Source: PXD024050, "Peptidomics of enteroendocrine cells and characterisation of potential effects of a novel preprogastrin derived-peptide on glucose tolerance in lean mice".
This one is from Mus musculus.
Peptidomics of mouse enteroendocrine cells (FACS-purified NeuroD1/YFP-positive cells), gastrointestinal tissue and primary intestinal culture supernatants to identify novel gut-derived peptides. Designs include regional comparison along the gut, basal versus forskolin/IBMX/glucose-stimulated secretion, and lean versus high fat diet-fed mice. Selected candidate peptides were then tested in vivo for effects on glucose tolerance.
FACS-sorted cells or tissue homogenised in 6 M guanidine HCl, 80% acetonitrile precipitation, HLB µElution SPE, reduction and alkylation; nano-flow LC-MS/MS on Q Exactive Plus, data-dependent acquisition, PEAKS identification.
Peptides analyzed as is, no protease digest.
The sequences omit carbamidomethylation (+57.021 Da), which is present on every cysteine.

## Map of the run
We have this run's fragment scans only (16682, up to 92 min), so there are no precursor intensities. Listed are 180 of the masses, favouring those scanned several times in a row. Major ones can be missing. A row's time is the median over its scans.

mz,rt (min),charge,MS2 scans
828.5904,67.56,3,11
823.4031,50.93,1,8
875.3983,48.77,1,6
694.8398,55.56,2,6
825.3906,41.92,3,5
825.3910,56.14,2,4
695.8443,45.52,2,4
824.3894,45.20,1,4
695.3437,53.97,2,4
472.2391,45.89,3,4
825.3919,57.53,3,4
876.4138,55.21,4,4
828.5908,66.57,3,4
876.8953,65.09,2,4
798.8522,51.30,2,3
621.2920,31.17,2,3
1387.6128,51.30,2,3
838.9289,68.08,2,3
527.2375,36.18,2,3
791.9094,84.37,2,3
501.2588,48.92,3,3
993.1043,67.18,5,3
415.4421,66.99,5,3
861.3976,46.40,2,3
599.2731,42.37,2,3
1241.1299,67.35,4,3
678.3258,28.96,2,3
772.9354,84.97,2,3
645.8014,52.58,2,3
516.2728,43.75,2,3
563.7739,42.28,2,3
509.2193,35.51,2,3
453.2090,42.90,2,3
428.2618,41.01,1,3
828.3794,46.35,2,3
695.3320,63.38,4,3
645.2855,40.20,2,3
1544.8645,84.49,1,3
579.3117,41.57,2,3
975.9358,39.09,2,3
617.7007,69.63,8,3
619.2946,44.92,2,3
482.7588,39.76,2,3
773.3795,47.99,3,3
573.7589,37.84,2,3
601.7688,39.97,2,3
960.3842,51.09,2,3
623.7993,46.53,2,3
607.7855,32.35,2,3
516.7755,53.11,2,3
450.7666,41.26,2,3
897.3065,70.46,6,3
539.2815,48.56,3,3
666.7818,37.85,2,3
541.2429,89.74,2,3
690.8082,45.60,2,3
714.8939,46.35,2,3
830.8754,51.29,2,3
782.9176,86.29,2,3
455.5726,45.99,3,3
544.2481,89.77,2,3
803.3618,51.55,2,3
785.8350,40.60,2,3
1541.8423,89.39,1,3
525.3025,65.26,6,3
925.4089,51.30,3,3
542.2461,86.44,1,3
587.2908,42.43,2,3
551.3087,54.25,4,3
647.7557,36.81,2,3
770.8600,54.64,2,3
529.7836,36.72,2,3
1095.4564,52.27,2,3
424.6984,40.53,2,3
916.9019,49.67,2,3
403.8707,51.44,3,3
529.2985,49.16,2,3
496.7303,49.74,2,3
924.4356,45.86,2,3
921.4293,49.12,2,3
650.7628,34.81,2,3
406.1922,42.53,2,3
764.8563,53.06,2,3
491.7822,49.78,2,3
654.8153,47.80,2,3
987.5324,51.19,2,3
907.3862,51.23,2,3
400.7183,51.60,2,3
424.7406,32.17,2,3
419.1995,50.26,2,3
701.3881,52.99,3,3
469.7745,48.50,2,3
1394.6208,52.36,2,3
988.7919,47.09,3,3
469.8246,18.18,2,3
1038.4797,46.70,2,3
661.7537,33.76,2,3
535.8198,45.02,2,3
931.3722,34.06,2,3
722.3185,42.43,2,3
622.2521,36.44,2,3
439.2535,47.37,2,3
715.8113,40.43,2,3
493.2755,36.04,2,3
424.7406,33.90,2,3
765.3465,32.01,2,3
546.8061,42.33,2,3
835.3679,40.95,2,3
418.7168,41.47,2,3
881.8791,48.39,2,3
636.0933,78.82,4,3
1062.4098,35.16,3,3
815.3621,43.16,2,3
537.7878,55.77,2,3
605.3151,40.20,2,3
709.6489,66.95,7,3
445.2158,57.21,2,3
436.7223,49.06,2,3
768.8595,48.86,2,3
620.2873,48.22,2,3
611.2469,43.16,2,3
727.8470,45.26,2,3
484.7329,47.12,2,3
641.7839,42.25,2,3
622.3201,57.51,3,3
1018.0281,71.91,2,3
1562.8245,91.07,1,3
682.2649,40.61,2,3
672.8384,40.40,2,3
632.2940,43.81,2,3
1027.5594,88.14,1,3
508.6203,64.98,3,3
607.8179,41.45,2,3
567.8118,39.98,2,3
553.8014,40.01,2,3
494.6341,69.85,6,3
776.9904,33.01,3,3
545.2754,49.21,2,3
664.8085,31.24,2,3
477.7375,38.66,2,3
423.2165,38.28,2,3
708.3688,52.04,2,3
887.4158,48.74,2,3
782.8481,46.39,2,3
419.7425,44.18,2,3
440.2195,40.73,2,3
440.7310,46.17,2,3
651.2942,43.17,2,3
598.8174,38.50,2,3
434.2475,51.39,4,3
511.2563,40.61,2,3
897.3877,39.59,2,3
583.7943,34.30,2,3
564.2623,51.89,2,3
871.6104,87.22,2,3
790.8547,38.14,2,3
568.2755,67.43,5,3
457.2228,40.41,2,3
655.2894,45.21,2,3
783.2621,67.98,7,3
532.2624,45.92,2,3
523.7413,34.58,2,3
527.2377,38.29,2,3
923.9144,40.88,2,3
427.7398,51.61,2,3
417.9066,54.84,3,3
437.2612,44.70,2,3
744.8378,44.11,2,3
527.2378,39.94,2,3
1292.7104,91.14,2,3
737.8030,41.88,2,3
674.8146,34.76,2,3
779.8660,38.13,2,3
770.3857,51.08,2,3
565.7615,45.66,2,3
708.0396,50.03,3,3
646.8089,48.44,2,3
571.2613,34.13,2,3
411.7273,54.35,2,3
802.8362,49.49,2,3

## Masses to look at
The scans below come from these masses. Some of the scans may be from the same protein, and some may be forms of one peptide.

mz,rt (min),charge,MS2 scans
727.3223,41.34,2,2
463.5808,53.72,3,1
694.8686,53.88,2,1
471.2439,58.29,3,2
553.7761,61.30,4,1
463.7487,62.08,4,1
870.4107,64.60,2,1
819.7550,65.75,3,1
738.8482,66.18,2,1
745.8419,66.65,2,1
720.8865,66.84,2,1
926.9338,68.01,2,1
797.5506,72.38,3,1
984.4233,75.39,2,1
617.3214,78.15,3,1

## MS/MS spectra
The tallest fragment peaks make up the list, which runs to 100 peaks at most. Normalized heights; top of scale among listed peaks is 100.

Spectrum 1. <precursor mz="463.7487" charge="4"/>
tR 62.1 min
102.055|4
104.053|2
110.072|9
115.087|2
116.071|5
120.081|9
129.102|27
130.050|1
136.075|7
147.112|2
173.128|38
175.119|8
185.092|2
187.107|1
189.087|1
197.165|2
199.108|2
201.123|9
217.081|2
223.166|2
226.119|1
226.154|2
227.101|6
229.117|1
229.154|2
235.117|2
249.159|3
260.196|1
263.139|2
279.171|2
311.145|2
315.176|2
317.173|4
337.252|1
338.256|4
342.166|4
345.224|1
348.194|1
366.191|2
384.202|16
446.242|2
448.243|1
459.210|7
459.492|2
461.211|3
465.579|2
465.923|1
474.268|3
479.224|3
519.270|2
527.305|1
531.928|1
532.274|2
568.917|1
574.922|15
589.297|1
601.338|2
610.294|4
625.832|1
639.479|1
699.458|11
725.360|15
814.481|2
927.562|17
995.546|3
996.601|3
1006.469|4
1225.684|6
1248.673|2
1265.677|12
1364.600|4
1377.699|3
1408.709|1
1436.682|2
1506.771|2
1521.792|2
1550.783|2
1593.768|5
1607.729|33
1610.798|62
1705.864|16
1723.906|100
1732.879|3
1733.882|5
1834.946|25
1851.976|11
Assigned peaks:
175.119: y1
345.224: y3
474.268: y4
589.297: y5
995.546: y8
1265.677: y10
465.579: y11+++
1610.798: y13
1723.906: y14
1248.673: y10-NH3
1377.699: y11-NH3
1506.771: y12-NH3
1593.768: y13-NH3
1705.864: y14-H2O
342.166: b6-H2O++
459.492: precursor-NH3++++
1851.976: precursor
459.210: internal LSEE
102.055: Imm-E
110.072: Imm-H
Best candidate: KLSEENRHLRDEGLR
Estimated probability: 99%
Competing matches: none
Protein: Vesicle-associated membrane protein-associated protein A (Vapa, Q9WV55)

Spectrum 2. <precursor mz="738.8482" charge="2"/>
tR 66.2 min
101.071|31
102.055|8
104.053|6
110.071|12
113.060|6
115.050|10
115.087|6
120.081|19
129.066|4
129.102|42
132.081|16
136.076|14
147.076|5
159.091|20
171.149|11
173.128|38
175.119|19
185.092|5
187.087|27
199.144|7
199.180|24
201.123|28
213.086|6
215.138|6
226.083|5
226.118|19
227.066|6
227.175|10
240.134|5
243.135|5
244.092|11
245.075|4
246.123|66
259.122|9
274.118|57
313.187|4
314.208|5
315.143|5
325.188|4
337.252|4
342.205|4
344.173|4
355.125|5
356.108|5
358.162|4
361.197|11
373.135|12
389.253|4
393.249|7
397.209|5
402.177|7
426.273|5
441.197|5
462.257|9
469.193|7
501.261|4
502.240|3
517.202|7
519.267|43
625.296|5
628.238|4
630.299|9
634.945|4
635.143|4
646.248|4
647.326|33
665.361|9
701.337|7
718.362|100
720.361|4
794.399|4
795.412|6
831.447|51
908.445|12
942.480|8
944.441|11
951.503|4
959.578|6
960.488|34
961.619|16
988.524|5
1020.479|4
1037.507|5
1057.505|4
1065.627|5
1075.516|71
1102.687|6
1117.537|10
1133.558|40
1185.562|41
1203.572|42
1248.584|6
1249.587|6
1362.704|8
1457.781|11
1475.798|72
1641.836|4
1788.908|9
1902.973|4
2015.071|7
Assigned peaks:
175.119: y1
361.197: y2
519.267: y4
647.326: y5
718.362: y6
831.447: y7
960.488: y8
1075.516: y9
1203.572: y10
274.118: b2
402.177: b3
517.202: b4
646.248: b5
344.173: y2-NH3
501.261: y4-H2O
502.240: y4-NH3
630.299: y5-NH3
701.337: y6-NH3
942.480: y8-H2O
1057.505: y9-H2O
1185.562: y10-H2O
628.238: b5-H2O
246.123: a2
215.138: internal EI-CO
227.066: internal DE-H2O
243.135: internal EI
244.092: internal QD
245.075: internal DE
313.187: internal IAQ
315.143: internal WQ
355.125: internal QDE-H2O
358.162: internal DEI
373.135: internal QDE
101.071: Imm-Q
102.055: Imm-E
159.091: Imm-W
Best candidate: SWQDEIAQGTWR
Estimated probability: 99%
Competing matches: none
Protein: Synemin (Synm, Q70IV5)

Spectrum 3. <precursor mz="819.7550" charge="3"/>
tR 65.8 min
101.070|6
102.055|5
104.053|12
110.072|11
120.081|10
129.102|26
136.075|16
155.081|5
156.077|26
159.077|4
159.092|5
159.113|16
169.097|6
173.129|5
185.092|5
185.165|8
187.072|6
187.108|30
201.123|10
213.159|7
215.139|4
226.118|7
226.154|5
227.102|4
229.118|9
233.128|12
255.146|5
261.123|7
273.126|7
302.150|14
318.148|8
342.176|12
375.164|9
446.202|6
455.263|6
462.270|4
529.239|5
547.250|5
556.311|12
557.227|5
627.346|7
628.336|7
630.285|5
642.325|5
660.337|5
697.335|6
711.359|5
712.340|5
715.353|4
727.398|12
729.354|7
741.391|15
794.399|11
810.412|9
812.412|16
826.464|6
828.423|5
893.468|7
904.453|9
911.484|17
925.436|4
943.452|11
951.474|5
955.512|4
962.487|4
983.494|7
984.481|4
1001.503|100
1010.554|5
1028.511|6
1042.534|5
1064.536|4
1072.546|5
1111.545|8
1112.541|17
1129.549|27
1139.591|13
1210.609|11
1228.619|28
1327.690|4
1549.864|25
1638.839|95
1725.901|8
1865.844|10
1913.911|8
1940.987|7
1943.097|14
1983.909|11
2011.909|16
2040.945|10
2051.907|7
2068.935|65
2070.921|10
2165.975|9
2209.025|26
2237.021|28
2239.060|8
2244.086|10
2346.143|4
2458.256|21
Assigned peaks:
156.077: y1
255.146: y2
342.176: y3
455.263: y4
556.311: y5
627.346: y6
741.391: y7
904.453: y8
1001.503: y9
187.108: b2
318.148: b3
1028.511: b10
1129.549: b11
1228.619: b12
1327.690: b13
951.474: b18++
983.494: y9-H2O
984.481: y9-NH3
169.097: b2-H2O
1111.545: b11-H2O
1112.541: b11-NH3
1210.609: b12-H2O
159.113: a2
375.164: internal PYN
446.202: internal PYNA
547.250: internal PYNAT
660.337: internal PYNATL
102.055: Imm-E
104.053: Imm-M
110.072: Imm-H
136.075: Imm-Y
Best candidate: SVMPSPKVSDTVVEPYNATLSVH
Estimated probability: 90%
Competing matches: none
Protein: Tubulin beta-2B chain (Tubb2b, Q9CWF2) (or a close relative)

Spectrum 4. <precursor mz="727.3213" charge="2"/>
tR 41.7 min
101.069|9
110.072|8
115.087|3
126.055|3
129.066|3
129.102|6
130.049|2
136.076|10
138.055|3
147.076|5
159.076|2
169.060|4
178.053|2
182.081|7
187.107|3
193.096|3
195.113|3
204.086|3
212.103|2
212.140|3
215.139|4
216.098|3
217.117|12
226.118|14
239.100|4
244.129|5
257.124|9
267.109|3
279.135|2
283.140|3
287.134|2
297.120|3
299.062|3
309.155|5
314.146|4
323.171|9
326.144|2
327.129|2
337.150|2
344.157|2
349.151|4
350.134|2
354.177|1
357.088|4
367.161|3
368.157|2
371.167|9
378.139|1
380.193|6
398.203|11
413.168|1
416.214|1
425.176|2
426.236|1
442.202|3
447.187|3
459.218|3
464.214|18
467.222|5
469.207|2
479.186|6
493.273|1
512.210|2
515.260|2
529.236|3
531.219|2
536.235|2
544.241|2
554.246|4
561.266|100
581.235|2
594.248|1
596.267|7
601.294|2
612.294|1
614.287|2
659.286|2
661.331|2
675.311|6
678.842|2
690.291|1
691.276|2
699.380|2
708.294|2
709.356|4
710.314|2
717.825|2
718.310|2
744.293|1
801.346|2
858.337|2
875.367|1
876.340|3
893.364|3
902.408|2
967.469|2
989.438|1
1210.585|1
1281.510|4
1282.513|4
Assigned peaks:
182.081: y1
239.100: y2
367.161: y3
464.214: y4
561.266: y5
675.311: y6
314.146: b3
442.202: b4
529.236: b5
893.364: b8
349.151: y3-H2O
350.134: y3-NH3
447.187: y4-NH3
544.241: y5-NH3
169.060: b2-NH3
297.120: b3-NH3
425.176: b4-NH3
512.210: b5-NH3
875.367: b8-H2O
876.340: b8-NH3
718.310: precursor-H2O++
195.113: internal PP
212.103: internal NP
216.098: internal QS
226.118: internal PQ
257.124: internal QQ
283.140: internal PQG
309.155: internal NPP
323.171: internal PPQ
326.144: internal QQS-H2O
344.157: internal QQS
380.193: internal PPQG
136.076: Imm-Y
Best candidate: GQQQSSYNPPQGY
Estimated probability: 99%
Competing matches: none
Protein: RNA-binding protein FUS (Fus, P56959)

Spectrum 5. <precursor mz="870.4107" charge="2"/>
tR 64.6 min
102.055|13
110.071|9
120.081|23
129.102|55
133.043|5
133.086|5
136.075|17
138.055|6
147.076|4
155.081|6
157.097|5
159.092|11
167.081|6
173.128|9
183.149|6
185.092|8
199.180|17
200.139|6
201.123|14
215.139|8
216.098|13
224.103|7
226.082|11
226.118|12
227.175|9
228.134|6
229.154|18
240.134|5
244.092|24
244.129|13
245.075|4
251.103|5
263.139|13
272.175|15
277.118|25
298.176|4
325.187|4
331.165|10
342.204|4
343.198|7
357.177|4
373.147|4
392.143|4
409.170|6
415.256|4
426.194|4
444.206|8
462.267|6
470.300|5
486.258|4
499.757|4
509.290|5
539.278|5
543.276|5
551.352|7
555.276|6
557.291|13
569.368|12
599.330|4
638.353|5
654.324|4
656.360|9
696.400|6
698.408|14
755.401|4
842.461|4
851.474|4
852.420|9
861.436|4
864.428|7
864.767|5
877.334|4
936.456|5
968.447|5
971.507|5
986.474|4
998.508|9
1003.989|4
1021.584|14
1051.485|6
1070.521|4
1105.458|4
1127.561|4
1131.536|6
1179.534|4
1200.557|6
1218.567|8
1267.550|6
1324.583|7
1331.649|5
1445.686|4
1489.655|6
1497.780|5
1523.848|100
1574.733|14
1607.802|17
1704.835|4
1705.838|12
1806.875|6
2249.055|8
Assigned peaks:
409.170: y3
227.175: b2
342.204: b3
470.300: b4
569.368: b5
698.408: b6
971.507: b9
486.258: b9++
1131.536: b10
1218.567: b11
1331.649: b12
1445.686: b13
1574.733: b14
277.118: y2-H2O
392.143: y3-NH3
551.352: b5-H2O
1200.557: b11-H2O
199.180: a2
102.055: Imm-E
120.081: Imm-F
133.043: Imm-C(cam)
Best candidate: ILDKVEGDTCSLNEF
Estimated probability: 99%
Competing matches: none
Protein: Sarcoplasmic/endoplasmic reticulum calcium ATPase 2 (Atp2a2, O55143)

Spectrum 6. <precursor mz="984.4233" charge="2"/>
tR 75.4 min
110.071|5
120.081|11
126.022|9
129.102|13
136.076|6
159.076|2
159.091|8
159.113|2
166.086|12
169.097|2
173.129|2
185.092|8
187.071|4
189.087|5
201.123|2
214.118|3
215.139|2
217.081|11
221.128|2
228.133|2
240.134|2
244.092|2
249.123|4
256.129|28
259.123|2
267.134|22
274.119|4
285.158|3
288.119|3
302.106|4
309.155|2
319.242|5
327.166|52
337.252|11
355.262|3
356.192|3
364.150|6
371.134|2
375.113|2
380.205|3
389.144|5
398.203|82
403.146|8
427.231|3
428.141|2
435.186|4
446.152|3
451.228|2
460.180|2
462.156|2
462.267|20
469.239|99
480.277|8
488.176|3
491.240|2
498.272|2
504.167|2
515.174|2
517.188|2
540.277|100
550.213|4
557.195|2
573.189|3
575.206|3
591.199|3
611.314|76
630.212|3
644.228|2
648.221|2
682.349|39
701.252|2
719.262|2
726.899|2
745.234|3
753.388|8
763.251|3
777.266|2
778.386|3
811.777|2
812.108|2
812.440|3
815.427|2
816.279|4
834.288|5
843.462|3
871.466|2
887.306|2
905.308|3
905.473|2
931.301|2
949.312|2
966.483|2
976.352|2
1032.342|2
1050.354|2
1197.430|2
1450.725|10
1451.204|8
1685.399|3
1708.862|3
Assigned peaks:
166.086: y1
267.134: y2
185.092: b2
256.129: b3
327.166: b4
398.203: b5
469.239: b6
540.277: b7
611.314: b8
682.349: b9
753.388: b10
249.123: y2-H2O
364.150: y3-H2O
435.186: y4-H2O
550.213: y5-H2O
1197.430: y11-H2O
309.155: b4-H2O
451.228: b6-H2O
228.133: a3
159.076: internal DA-CO
187.071: internal DA
189.087: internal DT-CO
214.118: internal AAA
217.081: internal DT
244.092: internal AGD
274.119: internal SW
288.119: internal ADT
371.134: internal DSW-H2O
375.113: internal GDSD
389.144: internal DSW
403.146: internal DADT
460.180: internal SWDA
488.176: internal WDAD
120.081: Imm-F
159.091: Imm-W
Best candidate: (ac)-AAAAAAAAAAGDSDSWDADTF
Estimated probability: 90%
Competing matches: none
Protein: Eukaryotic translation initiation factor 3 subunit J-A (Eif3j1, Q3UGC7) (or a close relative)

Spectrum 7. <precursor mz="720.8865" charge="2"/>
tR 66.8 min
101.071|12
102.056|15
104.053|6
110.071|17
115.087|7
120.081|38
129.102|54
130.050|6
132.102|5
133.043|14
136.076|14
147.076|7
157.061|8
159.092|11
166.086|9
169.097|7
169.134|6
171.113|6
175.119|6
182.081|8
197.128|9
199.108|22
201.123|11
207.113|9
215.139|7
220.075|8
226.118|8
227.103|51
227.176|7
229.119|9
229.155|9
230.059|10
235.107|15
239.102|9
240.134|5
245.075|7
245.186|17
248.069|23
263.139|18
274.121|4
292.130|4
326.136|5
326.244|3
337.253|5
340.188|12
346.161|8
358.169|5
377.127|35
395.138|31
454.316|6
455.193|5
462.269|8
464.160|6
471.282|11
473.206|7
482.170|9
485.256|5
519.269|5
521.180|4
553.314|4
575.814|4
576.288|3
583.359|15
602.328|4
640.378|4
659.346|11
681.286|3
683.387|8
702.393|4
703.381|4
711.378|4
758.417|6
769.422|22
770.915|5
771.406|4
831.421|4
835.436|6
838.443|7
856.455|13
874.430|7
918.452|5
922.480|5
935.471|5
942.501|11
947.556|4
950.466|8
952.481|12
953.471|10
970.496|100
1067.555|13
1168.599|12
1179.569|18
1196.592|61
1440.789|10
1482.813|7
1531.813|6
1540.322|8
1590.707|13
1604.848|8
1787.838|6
Assigned peaks:
132.102: y1
245.186: y2
471.282: y4
454.316: b4
583.359: b5
640.378: b6
769.422: b7
856.455: b8
970.496: b9
1067.555: b10
1196.592: b11
227.176: y2-H2O
838.443: b8-H2O
952.481: b9-H2O
953.471: b9-NH3
1179.569: b11-NH3
942.501: a9
1168.599: a11
340.188: internal PEI
102.056: Imm-E
Best candidate: RALLEGESNPEIL
Estimated probability: 99%
Competing matches: none
Protein: Synemin (Synm, Q70IV5)

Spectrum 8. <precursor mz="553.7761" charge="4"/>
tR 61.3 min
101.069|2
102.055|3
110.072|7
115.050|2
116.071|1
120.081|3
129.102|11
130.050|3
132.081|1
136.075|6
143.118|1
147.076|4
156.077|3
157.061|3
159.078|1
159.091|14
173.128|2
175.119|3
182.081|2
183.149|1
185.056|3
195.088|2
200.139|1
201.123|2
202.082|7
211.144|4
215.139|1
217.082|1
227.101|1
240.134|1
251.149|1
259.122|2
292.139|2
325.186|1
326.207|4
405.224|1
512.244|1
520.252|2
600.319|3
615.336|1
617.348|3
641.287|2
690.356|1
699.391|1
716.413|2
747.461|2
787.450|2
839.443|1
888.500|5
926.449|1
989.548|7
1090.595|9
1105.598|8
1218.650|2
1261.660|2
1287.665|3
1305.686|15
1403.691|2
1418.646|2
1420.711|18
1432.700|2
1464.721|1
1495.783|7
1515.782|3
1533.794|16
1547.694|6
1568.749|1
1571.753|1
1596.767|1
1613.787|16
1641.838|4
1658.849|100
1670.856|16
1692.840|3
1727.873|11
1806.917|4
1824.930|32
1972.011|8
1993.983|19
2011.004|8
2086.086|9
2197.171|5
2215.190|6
Assigned peaks:
175.119: y1
617.348: y6
716.413: y7
787.450: y8
888.500: y9
989.548: y10
1090.595: y11
1218.650: y12
1305.686: y13
1420.711: y14
1533.794: y15
1670.856: y16
1727.873: y17
1824.930: y18
2011.004: y19
202.082: b2
600.319: y6-NH3
699.391: y7-NH3
1287.665: y13-H2O
1403.691: y14-NH3
1515.782: y15-H2O
1806.917: y18-H2O
1993.983: y19-NH3
185.056: b2-NH3
159.078: internal SA
195.088: internal GH
251.149: internal HL
292.139: internal PGH
405.224: internal PGHL
520.252: internal PGHLD
110.072: Imm-H
159.091: Imm-W
Best candidate: SNWPGHLDSQTTTAVGSAARR
Estimated probability: 99%
Competing matches: none
Protein: Synemin (Synm, Q70IV5)

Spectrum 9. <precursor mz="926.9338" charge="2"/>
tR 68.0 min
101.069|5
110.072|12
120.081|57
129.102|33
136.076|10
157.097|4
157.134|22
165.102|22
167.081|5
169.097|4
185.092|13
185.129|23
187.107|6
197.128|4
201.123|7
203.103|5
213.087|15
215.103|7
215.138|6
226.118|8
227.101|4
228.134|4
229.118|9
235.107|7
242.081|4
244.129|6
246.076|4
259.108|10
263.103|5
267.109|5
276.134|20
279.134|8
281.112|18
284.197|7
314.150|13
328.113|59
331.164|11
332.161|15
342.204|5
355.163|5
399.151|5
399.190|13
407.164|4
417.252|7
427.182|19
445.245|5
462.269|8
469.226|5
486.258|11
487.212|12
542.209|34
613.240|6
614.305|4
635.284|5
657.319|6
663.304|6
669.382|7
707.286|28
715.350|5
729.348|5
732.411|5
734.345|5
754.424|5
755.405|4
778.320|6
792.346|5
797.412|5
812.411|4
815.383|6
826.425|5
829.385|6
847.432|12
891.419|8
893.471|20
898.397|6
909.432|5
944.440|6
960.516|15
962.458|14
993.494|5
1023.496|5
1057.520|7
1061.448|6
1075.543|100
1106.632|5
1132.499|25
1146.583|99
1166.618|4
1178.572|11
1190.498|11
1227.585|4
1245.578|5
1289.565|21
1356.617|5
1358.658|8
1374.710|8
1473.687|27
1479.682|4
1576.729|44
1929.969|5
Assigned peaks:
281.112: y2
707.286: y6
778.320: y7
891.419: y15++
185.129: b2
284.197: b3
732.411: b6
847.432: b7
960.516: b8
1075.543: b9
1146.583: b10
1358.658: b12
1473.687: b13
263.103: y2-H2O
157.134: a2
328.113: internal PDD
342.204: internal IVE
399.151: internal DAPD
427.182: internal PDDV
542.209: internal PDDVD
120.081: Imm-F
136.076: Imm-Y
Best candidate: AIVEYRDLDAPDDVDF
Estimated probability: 99%
Competing matches: none
Protein: Serrate RNA effector molecule homolog (Srrt, Q99MR6)

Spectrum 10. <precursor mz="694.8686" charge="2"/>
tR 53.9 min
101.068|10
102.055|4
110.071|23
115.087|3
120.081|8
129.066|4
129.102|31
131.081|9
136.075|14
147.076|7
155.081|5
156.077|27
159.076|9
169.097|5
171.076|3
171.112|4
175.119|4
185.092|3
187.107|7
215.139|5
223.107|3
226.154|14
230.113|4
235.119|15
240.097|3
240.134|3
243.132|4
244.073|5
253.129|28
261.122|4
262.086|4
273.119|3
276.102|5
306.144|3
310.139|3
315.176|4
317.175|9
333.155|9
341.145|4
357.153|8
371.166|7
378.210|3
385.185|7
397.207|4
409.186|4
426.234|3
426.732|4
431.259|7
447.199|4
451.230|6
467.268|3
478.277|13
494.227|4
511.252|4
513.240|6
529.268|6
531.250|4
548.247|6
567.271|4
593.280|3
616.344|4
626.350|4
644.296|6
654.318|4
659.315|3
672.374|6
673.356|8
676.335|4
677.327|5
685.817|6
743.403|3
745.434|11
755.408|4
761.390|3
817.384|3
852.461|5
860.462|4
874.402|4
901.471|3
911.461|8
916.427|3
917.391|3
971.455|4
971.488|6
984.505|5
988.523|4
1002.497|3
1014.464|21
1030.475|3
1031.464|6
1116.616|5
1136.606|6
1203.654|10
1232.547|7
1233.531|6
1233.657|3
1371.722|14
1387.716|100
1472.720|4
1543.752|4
Assigned peaks:
156.077: y1
253.129: y2
478.277: y4
745.434: y7
860.462: y8
988.523: y9
1116.616: y10
1203.654: y11
273.119: b3
529.268: b5
644.296: b6
911.461: b9
1136.606: b11
1233.657: b12
235.119: y2-H2O
971.488: y9-NH3
110.071: Imm-H
Best candidate: NASKQDGPLPKPH
Estimated probability: 99%
Competing matches: none
Protein: Vesicle-associated membrane protein-associated protein A (Vapa, Q9WV55)

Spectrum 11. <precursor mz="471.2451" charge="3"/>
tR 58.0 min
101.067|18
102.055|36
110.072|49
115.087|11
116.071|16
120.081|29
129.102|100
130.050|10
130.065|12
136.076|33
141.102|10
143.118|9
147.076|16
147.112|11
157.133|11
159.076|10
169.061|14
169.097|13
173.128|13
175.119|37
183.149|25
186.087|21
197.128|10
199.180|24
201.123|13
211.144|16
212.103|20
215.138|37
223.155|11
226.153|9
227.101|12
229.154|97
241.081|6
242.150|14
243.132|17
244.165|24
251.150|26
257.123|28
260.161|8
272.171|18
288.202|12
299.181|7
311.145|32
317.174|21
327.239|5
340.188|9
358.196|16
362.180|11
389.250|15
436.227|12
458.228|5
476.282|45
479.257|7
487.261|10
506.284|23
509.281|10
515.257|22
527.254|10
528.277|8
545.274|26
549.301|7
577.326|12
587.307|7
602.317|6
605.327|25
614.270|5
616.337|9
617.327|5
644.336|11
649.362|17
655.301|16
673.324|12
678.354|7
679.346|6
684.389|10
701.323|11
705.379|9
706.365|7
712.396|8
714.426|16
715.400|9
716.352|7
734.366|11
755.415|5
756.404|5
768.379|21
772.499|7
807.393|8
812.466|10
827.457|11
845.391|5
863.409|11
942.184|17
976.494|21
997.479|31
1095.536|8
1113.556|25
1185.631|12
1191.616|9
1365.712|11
Assigned peaks:
175.119: y1
288.202: y2
389.250: y3
476.282: y4
605.327: y5
734.366: y6
863.409: y7
976.494: y8
1113.556: y9
186.087: b2
436.227: b4
678.354: b6
807.393: b7
716.352: y6-H2O
845.391: y7-H2O
1095.536: y9-H2O
169.061: b2-NH3
706.365: precursor++
102.055: Imm-E
110.072: Imm-H
Best candidate: GQIHIEEESTIR
Estimated probability: 99%
Competing matches: none
Protein: Synemin (Synm, Q70IV5)

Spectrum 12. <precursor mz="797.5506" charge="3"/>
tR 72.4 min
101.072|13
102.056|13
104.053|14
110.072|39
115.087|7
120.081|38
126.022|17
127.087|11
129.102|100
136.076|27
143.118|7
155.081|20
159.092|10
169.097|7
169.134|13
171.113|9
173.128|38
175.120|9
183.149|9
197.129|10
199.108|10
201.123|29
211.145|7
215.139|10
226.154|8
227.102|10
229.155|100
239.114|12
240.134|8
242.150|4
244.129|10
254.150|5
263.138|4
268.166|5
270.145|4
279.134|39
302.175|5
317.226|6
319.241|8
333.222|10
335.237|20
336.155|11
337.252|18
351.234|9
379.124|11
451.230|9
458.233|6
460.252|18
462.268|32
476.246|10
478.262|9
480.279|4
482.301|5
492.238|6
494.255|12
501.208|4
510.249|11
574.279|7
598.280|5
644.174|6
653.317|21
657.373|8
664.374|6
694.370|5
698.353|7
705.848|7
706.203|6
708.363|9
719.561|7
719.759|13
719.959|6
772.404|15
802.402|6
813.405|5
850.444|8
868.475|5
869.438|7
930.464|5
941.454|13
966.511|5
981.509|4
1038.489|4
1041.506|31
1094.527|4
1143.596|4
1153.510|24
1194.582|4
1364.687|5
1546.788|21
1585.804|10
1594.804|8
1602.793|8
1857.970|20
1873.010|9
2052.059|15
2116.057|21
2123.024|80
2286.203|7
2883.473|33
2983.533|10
Assigned peaks: none made
Best candidate: no confident match

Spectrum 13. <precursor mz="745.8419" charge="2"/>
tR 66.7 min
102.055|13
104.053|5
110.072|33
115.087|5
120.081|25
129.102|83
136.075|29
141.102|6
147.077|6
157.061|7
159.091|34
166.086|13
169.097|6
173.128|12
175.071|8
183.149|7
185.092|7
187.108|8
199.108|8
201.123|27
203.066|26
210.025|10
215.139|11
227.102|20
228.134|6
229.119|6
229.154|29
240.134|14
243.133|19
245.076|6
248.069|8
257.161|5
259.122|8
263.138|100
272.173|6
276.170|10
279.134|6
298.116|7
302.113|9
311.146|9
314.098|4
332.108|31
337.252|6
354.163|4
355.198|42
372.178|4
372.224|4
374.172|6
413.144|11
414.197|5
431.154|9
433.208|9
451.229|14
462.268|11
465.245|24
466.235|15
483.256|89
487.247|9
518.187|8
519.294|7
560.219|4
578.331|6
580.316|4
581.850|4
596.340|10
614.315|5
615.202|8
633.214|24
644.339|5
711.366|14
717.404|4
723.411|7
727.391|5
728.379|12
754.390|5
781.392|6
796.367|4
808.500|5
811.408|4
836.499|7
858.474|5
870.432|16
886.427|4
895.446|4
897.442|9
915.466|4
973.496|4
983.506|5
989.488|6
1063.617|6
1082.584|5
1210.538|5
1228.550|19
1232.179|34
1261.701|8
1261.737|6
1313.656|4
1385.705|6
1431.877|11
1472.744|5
Assigned peaks:
166.086: y1
263.138: y2
519.294: y4
858.474: y7
973.496: y8
487.247: y8++
203.066: b2
332.108: b3
518.187: b4
633.214: b5
1228.550: b10
374.172: y3-NH3
314.098: b3-H2O
615.202: b5-H2O
1210.538: b10-H2O
175.071: a2
355.198: internal PEK
413.144: internal DEW-H2O
431.154: internal DEW
483.256: internal PEKQ
102.055: Imm-E
120.081: Imm-F
159.091: Imm-W
Best candidate: SDEWDIPEKQPF
Estimated probability: 99%
Competing matches: none
Protein: Eukaryotic translation initiation factor 3 subunit B (Eif3b, Q8JZQ9)

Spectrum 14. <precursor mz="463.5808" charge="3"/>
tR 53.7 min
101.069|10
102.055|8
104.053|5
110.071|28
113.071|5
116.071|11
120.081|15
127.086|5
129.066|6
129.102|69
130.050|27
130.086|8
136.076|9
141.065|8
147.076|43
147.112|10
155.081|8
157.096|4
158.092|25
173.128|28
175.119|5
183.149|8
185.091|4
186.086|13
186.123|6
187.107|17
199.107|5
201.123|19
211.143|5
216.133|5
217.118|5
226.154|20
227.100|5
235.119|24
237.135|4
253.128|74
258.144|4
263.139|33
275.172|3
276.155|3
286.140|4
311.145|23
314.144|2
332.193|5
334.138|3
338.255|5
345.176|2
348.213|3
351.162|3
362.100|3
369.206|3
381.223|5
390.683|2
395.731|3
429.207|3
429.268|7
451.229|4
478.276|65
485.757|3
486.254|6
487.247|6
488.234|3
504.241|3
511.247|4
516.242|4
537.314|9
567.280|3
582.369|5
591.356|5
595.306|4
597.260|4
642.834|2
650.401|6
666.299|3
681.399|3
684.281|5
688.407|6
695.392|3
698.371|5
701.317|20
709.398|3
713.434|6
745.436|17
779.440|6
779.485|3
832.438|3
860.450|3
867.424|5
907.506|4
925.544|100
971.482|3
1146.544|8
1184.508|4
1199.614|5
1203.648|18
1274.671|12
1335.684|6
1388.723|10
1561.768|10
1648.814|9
The same neutral mass as scan 10, at another charge and at about the same time. Shared peaks include scan 10's y2, y4, y7, y8 and y11.
Assigned peaks:
253.128: y2
381.223: y3
478.276: y4
591.356: y5
688.407: y6
745.436: y7
860.450: y8
1203.648: y11
1274.671: y12
186.086: b2
701.317: b7
351.162: b7++
235.119: y2-H2O
971.482: y9-NH3
485.757: y9-H2O++
486.254: y9-NH3++
314.144: b6-NH3++
684.281: b7-NH3
390.683: b8-H2O++
158.092: a2
1388.723: precursor
429.207: internal KQDG
101.069: Imm-Q
110.071: Imm-H
Best candidate: NASKQDGPLPKPH
Estimated probability: 99%
Competing matches: none
Protein: Vesicle-associated membrane protein-associated protein A (Vapa, Q9WV55)

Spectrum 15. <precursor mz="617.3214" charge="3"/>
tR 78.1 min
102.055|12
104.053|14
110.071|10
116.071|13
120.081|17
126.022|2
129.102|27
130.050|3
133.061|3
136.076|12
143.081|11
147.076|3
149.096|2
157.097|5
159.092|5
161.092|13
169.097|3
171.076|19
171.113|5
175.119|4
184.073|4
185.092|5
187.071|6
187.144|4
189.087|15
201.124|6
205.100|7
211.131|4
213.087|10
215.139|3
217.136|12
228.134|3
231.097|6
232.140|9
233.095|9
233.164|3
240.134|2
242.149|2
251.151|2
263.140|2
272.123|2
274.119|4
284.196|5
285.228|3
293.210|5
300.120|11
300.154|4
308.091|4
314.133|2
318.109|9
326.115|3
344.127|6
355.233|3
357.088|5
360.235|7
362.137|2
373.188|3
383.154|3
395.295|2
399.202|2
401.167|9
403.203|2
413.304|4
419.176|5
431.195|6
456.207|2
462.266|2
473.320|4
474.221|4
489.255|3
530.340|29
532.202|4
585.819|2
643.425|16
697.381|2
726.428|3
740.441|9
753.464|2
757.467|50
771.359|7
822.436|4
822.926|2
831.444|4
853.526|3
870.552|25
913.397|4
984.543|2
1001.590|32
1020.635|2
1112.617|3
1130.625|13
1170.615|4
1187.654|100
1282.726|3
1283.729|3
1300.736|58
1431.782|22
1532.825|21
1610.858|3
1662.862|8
Assigned peaks:
175.119: y1
232.140: y2
360.235: y3
473.320: y4
530.340: y5
643.425: y6
757.467: y7
870.552: y8
1001.590: y9
1130.625: y10
1187.654: y11
1300.736: y12
1431.782: y13
1532.825: y14
831.444: y15++
189.087: b2
419.176: b4
740.441: y7-NH3
853.526: y8-NH3
1112.617: y10-H2O
585.819: y11-NH3++
1282.726: y12-H2O
822.436: y15-H2O++
822.926: y15-NH3++
171.076: b2-H2O
300.120: b3-H2O
401.167: b4-H2O
532.202: b5-H2O
161.092: a2
171.113: internal IG
187.071: internal GE
205.100: internal TM-CO
213.087: internal TE-H2O
228.134: internal IN
231.097: internal TE
233.095: internal TM
284.196: internal LGL
300.154: internal IGE
318.109: internal GEM
344.127: internal ETM-H2O
362.137: internal ETM
403.203: internal TMIG
431.195: internal MIGE
102.055: Imm-E
104.053: Imm-M
1283.729: y12-H2O isotope
Best candidate: STETMIGEMINLGLKGR
Estimated probability: 99%
Competing matches: none
Protein: Synemin (Synm, Q70IV5)

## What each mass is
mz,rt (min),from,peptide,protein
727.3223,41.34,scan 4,GQQQSSYNPPQGY,Fus
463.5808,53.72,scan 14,NASKQDGPLPKPH,Vapa
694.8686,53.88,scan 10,NASKQDGPLPKPH,Vapa
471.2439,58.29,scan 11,GQIHIEEESTIR,Synm
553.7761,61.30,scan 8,SNWPGHLDSQTTTAVGSAARR,Synm
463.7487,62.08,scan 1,KLSEENRHLRDEGLR,Vapa
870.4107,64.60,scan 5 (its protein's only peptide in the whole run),ILDKVEGDTCSLNEF,Atp2a2 (rests on one peptide)
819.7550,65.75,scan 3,SVMPSPKVSDTVVEPYNATLSVH,Tubb2b (or a close relative)
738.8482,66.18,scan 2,SWQDEIAQGTWR,Synm
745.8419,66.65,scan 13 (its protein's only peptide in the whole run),SDEWDIPEKQPF,Eif3b (rests on one peptide)
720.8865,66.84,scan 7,RALLEGESNPEIL,Synm
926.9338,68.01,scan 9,AIVEYRDLDAPDDVDF,Srrt
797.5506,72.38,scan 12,unknown,-
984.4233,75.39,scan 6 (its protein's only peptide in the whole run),(ac)-AAAAAAAAAAGDSDSWDADTF,Eif3j1 (or a close relative) (rests on one peptide)
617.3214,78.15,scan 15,STETMIGEMINLGLKGR,Synm

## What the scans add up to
- Scans 1, 10 and 14: 2 peptides of Vesicle-associated membrane protein-associated protein A (Vapa, Q9WV55). These scans cover residues 151-163 and 188-202 of its 249 residues.
- Scans 2, 7, 8, 11 and 15: 5 peptides of Synemin (Synm, Q70IV5). These scans cover residues 312-324, 376-396, 723-739, 852-863 and 865-876 of its 1561 residues.